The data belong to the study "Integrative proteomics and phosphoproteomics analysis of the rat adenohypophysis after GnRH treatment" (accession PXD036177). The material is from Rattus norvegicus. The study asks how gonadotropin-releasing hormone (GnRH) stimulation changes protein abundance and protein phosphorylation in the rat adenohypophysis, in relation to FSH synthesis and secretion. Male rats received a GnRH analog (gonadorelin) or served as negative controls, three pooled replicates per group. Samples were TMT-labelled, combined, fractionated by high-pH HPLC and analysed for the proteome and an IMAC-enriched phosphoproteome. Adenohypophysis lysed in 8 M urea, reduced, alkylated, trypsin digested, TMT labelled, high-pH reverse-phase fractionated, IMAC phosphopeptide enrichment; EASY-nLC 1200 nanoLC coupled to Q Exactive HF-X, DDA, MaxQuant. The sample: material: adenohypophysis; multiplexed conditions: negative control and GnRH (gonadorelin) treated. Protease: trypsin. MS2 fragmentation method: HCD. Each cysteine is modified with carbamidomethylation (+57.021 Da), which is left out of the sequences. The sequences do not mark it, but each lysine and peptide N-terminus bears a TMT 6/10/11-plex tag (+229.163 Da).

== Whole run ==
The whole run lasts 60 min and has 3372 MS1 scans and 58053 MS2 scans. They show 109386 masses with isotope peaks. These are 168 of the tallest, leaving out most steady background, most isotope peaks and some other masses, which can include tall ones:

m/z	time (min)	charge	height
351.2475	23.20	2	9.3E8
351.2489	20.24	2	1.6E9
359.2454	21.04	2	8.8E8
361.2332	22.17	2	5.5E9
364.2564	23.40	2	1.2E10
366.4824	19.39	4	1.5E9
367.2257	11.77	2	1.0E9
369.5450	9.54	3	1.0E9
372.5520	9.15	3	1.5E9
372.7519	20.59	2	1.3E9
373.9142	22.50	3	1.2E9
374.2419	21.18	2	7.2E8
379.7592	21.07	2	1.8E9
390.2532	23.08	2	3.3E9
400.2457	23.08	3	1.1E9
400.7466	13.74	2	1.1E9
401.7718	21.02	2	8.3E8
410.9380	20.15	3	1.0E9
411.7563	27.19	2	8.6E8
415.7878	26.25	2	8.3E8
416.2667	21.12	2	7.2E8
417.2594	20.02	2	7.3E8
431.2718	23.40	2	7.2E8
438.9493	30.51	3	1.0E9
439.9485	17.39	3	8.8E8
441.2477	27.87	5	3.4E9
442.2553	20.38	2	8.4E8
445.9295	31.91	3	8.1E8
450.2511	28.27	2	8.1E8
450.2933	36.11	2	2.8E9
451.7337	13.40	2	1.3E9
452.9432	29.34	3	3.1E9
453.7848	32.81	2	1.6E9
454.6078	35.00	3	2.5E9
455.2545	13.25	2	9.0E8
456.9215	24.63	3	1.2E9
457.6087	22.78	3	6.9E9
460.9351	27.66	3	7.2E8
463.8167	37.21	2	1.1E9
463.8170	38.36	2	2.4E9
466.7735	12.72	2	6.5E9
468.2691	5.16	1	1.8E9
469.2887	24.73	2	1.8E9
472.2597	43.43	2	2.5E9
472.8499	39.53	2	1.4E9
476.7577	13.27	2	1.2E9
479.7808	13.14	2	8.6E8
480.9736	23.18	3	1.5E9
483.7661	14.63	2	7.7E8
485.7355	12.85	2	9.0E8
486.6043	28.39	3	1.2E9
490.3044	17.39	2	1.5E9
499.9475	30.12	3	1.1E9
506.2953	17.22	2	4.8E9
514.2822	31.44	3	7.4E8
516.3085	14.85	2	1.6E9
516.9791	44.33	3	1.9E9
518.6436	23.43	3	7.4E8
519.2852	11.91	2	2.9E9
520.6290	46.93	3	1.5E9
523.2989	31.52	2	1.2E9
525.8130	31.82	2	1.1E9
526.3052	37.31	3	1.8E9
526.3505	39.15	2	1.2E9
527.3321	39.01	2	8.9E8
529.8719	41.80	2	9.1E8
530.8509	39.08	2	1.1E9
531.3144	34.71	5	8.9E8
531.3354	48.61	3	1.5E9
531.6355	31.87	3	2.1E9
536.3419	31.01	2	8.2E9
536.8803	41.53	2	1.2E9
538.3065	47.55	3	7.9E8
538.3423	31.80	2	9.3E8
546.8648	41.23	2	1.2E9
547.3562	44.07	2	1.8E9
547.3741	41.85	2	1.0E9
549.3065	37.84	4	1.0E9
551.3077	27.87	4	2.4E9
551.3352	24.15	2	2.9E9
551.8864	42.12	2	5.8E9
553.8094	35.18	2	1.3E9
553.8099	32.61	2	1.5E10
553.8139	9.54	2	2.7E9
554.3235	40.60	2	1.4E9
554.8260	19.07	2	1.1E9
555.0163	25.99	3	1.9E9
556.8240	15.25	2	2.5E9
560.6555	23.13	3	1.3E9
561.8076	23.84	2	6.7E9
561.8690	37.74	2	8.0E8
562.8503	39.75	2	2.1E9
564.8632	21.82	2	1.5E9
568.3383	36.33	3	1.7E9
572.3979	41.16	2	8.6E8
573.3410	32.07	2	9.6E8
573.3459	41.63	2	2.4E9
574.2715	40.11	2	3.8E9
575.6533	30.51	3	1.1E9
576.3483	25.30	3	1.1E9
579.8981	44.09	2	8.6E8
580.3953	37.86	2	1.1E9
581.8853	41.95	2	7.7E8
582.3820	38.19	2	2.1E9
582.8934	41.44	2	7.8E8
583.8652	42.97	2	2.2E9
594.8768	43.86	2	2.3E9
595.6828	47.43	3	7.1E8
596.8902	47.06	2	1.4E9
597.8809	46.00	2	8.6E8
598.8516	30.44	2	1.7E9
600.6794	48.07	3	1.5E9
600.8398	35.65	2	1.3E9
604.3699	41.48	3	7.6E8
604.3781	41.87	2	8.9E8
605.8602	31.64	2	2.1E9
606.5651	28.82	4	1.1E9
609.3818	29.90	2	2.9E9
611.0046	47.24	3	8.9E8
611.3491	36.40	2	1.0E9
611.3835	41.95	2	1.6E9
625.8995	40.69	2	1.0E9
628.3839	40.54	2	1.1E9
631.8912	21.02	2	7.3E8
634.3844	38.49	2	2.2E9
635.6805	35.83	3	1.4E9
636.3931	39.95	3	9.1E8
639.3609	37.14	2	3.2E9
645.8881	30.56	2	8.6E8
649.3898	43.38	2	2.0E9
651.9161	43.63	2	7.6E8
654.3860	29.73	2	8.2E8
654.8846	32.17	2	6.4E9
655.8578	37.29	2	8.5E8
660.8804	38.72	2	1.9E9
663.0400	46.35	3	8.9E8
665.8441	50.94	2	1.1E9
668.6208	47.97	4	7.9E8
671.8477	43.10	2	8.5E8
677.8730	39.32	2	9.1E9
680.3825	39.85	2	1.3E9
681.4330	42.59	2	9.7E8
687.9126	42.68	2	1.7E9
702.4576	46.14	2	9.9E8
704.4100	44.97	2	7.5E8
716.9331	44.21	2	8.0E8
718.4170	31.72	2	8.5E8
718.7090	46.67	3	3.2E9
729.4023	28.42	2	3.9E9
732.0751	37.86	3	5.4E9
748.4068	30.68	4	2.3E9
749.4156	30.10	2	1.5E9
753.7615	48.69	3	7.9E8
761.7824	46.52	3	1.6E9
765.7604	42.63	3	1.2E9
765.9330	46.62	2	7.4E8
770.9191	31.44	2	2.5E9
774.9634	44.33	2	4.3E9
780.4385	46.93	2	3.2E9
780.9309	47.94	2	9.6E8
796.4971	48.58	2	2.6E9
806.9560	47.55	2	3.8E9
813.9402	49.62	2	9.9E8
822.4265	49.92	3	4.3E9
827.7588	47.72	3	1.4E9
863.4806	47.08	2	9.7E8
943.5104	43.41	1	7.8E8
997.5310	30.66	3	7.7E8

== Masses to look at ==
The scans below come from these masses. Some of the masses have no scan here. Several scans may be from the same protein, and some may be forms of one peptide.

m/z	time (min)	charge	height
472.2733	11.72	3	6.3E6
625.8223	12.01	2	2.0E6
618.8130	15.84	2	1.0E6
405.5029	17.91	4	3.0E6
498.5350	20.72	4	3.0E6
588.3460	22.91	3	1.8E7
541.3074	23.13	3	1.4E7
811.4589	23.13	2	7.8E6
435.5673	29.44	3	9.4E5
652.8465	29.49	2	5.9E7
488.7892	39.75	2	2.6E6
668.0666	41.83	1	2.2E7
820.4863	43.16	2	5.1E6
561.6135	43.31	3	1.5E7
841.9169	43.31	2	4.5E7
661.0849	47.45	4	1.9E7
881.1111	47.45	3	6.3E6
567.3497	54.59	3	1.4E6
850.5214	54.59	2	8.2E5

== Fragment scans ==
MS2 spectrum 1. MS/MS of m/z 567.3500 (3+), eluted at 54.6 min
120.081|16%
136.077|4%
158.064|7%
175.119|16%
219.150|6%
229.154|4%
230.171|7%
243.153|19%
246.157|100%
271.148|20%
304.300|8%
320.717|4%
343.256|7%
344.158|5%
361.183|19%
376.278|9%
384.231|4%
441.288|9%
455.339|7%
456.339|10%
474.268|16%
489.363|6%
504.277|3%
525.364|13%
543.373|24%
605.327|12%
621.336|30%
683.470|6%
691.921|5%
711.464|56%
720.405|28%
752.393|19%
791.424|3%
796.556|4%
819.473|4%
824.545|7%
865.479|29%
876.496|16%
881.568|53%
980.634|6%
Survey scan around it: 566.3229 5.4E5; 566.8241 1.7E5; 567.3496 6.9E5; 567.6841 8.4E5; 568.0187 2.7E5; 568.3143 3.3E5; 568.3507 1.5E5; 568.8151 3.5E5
Shortlist:
1. LLSPALGVVFLN(+0.98)AR, 0.99
Peak labels: 120.081 = F immonium | 175.119 = y1+ | 230.171 = whole tag | 246.157 = y2+ | 343.256 = b1+ | 344.158 = y3-NH3+ | 361.183 = y3+ | 456.339 = b2+ | 474.268 = y4+ | 525.364 = b3-H2O+ | 543.373 = b3+ | 621.336 = y5+ | 683.470 = a5+ | 711.464 = b5+ | 720.405 = y6+ | 796.556 = a6+ | 819.473 = y7+ | 824.545 = b6+ | 876.496 = y8+ | 881.568 = b7+ | 980.634 = b8+

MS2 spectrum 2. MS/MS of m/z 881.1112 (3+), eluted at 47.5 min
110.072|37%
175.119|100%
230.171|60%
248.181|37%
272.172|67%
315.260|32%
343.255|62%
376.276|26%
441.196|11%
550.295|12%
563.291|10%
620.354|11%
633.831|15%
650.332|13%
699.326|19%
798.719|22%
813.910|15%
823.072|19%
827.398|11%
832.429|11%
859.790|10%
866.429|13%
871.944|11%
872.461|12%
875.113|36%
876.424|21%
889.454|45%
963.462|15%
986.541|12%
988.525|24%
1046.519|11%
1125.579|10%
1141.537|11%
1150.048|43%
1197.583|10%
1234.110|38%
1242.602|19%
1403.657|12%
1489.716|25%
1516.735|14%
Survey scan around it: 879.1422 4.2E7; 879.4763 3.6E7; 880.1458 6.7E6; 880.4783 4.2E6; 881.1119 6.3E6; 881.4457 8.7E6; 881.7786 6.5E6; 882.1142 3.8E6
Shortlist:
1. ADFSPESPDLDLHVGPDFQGLR, 0.90
Peak labels: 110.072 = H immonium | 175.119 = y1+ | 230.171 = whole tag | 441.196 = int. PDLD | 563.291 = y10++ | 620.354 = y5+ | 650.332 = b4+ | 827.398 = b13++ | 832.429 = y7+ | 875.113 = p-H2O+++ | 876.424 = b6+ | 889.454 = y8+ | 963.462 = b7+ | 988.525 = y9+ | 1125.579 = y10+ | 1234.110 = b21++ | 1403.657 = b11+ | 1516.735 = b12+

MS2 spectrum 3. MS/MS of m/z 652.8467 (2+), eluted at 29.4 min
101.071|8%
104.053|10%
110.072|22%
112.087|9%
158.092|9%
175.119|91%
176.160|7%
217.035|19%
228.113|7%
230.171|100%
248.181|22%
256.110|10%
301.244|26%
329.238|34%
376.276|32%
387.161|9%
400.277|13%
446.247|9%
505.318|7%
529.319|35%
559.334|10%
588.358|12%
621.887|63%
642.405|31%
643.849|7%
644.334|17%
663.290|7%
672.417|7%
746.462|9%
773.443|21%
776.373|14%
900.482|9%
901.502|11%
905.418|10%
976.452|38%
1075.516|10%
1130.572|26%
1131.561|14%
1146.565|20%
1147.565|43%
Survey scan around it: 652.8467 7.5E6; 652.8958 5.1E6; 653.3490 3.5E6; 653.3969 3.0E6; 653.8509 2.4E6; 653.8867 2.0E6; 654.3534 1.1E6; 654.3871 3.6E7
Shortlist:
1. VAEIMQNDR, 0.99
Peak labels: 101.071 = Q immonium | 104.053 = M immonium | 112.087 = R-NH3 immonium | 158.092 = y1-NH3+ | 175.119 = y1+ | 230.171 = whole tag | 301.244 = a1+ | 329.238 = b1+ | 387.161 = y3-NH3+ | 400.277 = b2+ | 529.319 = b3+ | 642.405 = b4+ | 644.334 = p-NH3++ | 663.290 = y5+ | 773.443 = b5+ | 776.373 = y6+ | 901.502 = b6+ | 905.418 = y7+ | 976.452 = y8+ | 1130.572 = b8+

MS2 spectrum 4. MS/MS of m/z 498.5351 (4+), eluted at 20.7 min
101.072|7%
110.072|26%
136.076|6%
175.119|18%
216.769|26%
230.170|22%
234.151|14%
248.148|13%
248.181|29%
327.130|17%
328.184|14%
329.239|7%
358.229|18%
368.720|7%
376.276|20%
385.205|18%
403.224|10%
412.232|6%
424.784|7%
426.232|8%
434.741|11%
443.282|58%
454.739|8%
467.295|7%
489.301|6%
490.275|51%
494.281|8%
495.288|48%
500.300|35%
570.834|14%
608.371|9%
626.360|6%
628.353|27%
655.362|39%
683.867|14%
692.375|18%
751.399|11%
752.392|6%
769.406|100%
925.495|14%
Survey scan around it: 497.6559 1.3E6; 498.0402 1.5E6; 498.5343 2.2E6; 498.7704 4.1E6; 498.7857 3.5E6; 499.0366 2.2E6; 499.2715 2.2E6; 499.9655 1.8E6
Shortlist:
1. QHLQDYEKDK, 0.99
Peak labels: 101.072 = Q immonium | 110.072 = H immonium | 136.076 = Y immonium | 230.170 = whole tag | 248.148 = b2++ | 358.229 = b1+ | 368.720 = b4++ | 376.276 = y1+ | 424.784 = y3++ | 426.232 = b5++ | 467.295 = a2+ | 489.301 = y4++ | 494.281 = p-NH3++++ | 495.288 = b2+ | 570.834 = y5++ | 608.371 = b3+ | 628.353 = y6++ | 683.867 = y7-NH3++ | 692.375 = y7++

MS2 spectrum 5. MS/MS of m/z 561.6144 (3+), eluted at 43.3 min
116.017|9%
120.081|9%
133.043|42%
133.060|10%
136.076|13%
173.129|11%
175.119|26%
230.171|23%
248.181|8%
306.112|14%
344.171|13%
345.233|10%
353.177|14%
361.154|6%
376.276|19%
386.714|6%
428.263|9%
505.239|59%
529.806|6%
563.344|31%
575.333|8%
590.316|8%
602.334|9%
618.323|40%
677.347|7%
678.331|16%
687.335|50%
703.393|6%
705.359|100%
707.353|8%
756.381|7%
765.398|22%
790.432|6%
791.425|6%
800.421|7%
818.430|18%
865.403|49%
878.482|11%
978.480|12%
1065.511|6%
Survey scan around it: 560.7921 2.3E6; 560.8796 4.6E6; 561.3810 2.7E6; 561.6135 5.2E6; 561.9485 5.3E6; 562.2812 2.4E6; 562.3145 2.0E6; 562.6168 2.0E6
Shortlist:
1. DCLSLCSLCAVR, 0.99
Peak labels: 133.043 = C(cam) immonium | 175.119 = y1+ | 230.171 = whole tag | 361.154 = int. CLS | 590.316 = a3+ | 618.323 = b3+ | 687.335 = b4-H2O+ | 705.359 = y6+ | 790.432 = a5+ | 800.421 = b5-H2O+ | 818.430 = b5+ | 865.403 = y7+ | 978.480 = y8+ | 1065.511 = b7+

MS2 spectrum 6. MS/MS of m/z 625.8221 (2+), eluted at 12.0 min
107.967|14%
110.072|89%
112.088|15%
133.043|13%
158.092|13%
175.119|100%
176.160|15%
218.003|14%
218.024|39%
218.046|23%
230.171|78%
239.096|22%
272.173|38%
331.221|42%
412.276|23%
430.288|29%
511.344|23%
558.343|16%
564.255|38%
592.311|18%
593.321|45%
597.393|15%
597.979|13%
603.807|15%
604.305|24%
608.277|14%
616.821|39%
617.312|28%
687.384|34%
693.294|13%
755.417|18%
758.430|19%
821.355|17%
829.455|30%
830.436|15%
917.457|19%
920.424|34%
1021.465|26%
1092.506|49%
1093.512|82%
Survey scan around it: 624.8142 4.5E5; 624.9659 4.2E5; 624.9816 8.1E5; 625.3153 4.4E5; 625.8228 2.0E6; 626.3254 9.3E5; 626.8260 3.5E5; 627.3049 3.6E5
Shortlist:
1. TVQEAACSR, 0.99
Peak labels: 112.088 = R-NH3 immonium | 133.043 = C(cam) immonium | 158.092 = y1-NH3+ | 175.119 = y1+ | 230.171 = whole tag | 331.221 = b1+ | 412.276 = b2-H2O+ | 430.288 = b2+ | 558.343 = b3+ | 564.255 = y5+ | 616.821 = p-H2O++ | 617.312 = p-NH3++ | 687.384 = b4+ | 693.294 = y6+ | 758.430 = b5+ | 821.355 = y7+ | 829.455 = b6+ | 920.424 = y8+

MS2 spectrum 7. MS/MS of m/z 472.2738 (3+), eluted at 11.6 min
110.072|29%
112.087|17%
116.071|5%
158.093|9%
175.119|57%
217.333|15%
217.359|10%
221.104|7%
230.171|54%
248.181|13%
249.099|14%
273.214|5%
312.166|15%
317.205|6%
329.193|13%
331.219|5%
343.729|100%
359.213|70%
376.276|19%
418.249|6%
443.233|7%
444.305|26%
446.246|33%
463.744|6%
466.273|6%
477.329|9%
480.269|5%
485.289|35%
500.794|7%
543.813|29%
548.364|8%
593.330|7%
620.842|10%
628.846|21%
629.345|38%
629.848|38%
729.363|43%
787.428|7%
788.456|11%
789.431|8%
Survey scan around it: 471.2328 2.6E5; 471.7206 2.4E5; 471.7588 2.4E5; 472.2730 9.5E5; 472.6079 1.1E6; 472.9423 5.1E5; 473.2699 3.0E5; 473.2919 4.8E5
Shortlist:
1. SEPADKPGR, 0.95
Peak labels: 112.087 = R-NH3 immonium | 158.093 = y1-NH3+ | 175.119 = y1+ | 230.171 = whole tag | 312.166 = y3-NH3+ | 317.205 = b1+ | 329.193 = y3+ | 343.729 = y4++ | 418.249 = a2+ | 446.246 = b2+ | 466.273 = p-H2O+++ | 485.289 = y7++ | 543.813 = b6++ | 729.363 = b5+

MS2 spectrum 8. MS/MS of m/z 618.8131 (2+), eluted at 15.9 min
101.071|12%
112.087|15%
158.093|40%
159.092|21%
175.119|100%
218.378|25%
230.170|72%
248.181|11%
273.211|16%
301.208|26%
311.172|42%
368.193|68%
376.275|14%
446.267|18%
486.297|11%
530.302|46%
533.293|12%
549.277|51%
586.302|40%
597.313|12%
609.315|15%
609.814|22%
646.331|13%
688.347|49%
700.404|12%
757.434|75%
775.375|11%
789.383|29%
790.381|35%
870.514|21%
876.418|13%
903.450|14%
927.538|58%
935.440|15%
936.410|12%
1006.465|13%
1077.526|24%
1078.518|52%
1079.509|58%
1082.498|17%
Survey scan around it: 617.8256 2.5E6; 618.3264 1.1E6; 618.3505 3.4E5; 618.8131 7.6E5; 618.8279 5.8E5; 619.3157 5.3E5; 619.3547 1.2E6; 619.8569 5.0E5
Shortlist:
1. AQSGDTSWR, 0.99
Peak labels: 101.071 = Q immonium | 112.087 = R-NH3 immonium | 158.093 = y1-NH3+ | 159.092 = W immonium | 175.119 = y1+ | 230.170 = whole tag | 273.211 = a1+ | 301.208 = b1+ | 549.277 = y4+ | 609.814 = p-H2O++ | 688.347 = b5+ | 789.383 = b6+ | 876.418 = b7+ | 936.410 = y8+

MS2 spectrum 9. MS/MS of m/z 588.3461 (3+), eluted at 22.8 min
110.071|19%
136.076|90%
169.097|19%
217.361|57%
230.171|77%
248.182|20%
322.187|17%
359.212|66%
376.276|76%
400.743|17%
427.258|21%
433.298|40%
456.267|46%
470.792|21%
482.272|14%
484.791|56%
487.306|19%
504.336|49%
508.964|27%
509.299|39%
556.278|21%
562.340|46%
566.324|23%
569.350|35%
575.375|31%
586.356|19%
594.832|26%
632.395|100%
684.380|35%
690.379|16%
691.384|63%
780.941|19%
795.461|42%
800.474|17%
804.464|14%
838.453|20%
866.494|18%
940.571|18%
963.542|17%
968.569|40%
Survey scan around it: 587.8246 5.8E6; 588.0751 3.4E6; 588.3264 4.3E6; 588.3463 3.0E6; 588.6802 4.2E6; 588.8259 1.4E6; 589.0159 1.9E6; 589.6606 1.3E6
Shortlist:
1. RAEITPAYGAQK, 0.99
Peak labels: 136.076 = Y immonium | 169.097 = int. PA | 230.171 = whole tag | 376.276 = y1+ | 400.743 = b5++ | 482.272 = y7++ | 484.791 = b7++ | 487.306 = y2-NH3+ | 504.336 = y2+ | 566.324 = b8++ | 575.375 = y3+ | 586.356 = b3+ | 594.832 = b9++ | 632.395 = y4+ | 795.461 = y5+ | 800.474 = b5+ | 866.494 = y6+ | 963.542 = y7+ | 968.569 = b7+

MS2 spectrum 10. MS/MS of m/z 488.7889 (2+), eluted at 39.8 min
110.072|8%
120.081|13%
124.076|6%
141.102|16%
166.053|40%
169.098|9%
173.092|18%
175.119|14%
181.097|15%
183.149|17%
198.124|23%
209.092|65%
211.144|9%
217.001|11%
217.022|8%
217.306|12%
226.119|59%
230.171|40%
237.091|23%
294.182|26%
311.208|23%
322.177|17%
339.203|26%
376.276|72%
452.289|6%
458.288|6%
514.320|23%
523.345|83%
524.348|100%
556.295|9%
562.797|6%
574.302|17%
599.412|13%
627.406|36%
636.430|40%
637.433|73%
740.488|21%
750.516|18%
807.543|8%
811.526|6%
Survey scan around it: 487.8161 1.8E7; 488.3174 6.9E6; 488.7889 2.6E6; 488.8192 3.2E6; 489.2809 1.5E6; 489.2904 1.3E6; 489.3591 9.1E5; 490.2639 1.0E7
Shortlist:
1. VQGILAM(+15.99), 0.60
Peak labels: 166.053 = y1+ | 173.092 = y2-CH4SO+ | 230.171 = whole tag | 237.091 = y2+ | 514.320 = b3+ | 599.412 = a4+ | 627.406 = b4+ | 740.488 = b5+ | 811.526 = b6+

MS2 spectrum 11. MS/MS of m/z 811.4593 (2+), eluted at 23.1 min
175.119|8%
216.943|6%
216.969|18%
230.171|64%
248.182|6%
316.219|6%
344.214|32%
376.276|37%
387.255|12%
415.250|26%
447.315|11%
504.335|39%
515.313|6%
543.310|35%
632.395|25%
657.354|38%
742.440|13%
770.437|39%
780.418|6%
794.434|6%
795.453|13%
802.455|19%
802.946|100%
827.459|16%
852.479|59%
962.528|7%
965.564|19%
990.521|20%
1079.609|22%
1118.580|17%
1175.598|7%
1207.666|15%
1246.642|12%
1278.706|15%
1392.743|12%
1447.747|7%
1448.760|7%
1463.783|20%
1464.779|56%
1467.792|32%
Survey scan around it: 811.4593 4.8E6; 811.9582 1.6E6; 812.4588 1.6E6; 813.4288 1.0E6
Shortlist:
1. NAQNLGYQGAK, 0.99
Peak labels: 230.171 = whole tag | 316.219 = a1+ | 344.214 = b1+ | 376.276 = y1+ | 387.255 = a2+ | 415.250 = b2+ | 447.315 = y2+ | 504.335 = y3+ | 515.313 = a3+ | 543.310 = b3+ | 632.395 = y4+ | 657.354 = b4+ | 742.440 = a5+ | 770.437 = b5+ | 795.453 = y5+ | 802.455 = p-H2O++ | 802.946 = p-NH3++ | 827.459 = b6+ | 852.479 = y6+ | 962.528 = a7+ | 965.564 = y7+ | 990.521 = b7+ | 1079.609 = y8+ | 1118.580 = b8+ | 1175.598 = b9+ | 1207.666 = y9+ | 1246.642 = b10+ | 1278.706 = y10+

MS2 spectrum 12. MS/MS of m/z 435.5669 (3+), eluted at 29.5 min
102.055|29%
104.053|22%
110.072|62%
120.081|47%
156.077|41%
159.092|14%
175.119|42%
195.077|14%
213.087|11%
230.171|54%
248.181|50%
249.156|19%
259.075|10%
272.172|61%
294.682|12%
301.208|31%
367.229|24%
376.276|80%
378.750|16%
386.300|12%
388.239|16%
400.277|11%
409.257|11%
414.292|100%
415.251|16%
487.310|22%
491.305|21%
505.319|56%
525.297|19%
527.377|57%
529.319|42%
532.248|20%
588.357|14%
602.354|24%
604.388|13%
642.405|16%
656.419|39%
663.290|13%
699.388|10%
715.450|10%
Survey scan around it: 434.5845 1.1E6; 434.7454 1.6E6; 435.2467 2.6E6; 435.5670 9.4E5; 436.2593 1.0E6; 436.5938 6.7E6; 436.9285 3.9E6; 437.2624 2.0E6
The same neutral mass as scan 3, at another charge and at about the same time. Recurring here: scan 3's b2+, b3+, b4+, y1+ and y5+.
Shortlist:
1. VAEIMQNDR, 0.90
Peak labels: 102.055 = E immonium | 104.053 = M immonium | 175.119 = y1+ | 230.171 = whole tag | 400.277 = b2+ | 529.319 = b3+ | 532.248 = y4+ | 642.405 = b4+ | 663.290 = y5+

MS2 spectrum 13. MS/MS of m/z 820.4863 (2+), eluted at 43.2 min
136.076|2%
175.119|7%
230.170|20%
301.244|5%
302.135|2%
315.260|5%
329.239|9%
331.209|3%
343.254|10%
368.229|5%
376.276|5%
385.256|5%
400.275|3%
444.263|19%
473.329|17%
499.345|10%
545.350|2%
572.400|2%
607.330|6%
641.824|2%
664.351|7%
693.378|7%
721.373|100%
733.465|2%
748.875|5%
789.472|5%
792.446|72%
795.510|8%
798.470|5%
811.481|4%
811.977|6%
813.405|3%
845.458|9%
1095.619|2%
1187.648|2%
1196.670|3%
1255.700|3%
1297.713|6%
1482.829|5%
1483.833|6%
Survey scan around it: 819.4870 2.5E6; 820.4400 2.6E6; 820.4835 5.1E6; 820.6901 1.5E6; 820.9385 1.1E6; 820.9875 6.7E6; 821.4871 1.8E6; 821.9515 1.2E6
Shortlist:
1. LTTGNEPITVPLR, 0.99
Peak labels: 175.119 = y1+ | 230.170 = whole tag | 315.260 = a1+ | 343.254 = b1+ | 368.229 = y3-NH3+ | 385.256 = y3+ | 545.350 = b3+ | 795.510 = y7+ | 811.481 = p-H2O++ | 811.977 = p-NH3++ | 845.458 = b6+ | 1095.619 = y10+ | 1196.670 = y11+ | 1255.700 = b10+ | 1297.713 = y12+

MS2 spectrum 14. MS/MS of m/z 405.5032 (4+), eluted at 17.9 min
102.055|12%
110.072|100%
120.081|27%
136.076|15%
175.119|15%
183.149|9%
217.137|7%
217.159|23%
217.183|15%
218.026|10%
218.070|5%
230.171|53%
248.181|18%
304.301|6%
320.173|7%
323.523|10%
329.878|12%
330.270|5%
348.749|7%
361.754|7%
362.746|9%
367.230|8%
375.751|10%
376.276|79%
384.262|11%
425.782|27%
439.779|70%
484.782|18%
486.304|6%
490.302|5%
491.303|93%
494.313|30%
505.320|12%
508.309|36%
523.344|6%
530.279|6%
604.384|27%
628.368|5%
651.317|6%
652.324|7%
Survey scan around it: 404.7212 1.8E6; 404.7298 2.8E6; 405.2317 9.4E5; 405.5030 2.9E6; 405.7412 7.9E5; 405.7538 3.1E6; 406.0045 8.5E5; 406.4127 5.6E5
Shortlist:
1. KYQHLDK, 0.99
Peak labels: 110.072 = H immonium | 136.076 = Y immonium | 230.171 = whole tag | 375.751 = b2++ | 376.276 = y1+ | 439.779 = b3++ | 491.303 = y2+ | 508.309 = b4++ | 604.384 = y3+

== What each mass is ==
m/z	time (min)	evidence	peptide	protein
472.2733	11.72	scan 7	SEPADKPGR	Map1s
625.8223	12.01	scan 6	TVQEAACSR	Nes
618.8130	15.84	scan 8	AQSGDTSWR	Nes
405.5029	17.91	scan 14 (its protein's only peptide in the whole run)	KYQHLDK	P33monox (rests on one peptide)
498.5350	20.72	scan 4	QHLQDYEKDK	Ppm1l
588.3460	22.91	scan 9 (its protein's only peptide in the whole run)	RAEITPAYGAQK	Ghitm (rests on one peptide)
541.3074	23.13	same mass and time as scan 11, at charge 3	NAQNLGYQGAK	Pgghg
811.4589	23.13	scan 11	NAQNLGYQGAK	Pgghg
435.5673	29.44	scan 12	VAEIMQNDR	Ppm1l
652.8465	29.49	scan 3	VAEIMQNDR	Ppm1l
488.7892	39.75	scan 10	VQGILAM(+15.99) (uncertain)	Ppm1l, if the peptide is right
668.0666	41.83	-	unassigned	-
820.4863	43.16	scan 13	LTTGNEPITVPLR	Pgghg
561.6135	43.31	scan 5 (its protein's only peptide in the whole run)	DCLSLCSLCAVR	Pdyn (rests on one peptide)
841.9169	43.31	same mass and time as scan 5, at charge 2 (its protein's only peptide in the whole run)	DCLSLCSLCAVR	Pdyn (rests on one peptide)
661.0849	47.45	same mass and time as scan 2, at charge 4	ADFSPESPDLDLHVGPDFQGLR	Pgghg
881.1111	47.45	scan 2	ADFSPESPDLDLHVGPDFQGLR	Pgghg
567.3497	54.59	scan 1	LLSPALGVVFLN(+0.98)AR	Map1s
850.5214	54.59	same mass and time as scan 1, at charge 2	LLSPALGVVFLN(+0.98)AR	Map1s

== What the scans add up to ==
- Scans 1 and 7: 2 peptides of Microtubule-associated protein 1S (Map1s, P0C5W1). These scans cover residues 322-335 and 814-822 of its 972 residues.
- Scans 2, 11 and 13: 3 peptides of Protein-glucosylgalactosylhydroxylysine glucosidase (Pgghg, A6HXL9). These scans cover residues 122-156 and 334-344 of its 697 residues.
- Scans 3, 4 and 12: 2 peptides of Protein phosphatase 1L (Ppm1l, A6J5N2). These scans cover residues 63-71 and 149-158 of its 360 residues. Scan 10 may belong here too.
- Scans 6 and 8: 2 peptides of Nestin (Nes, P21263). These scans cover residues 45-53 and 105-113 of its 1893 residues.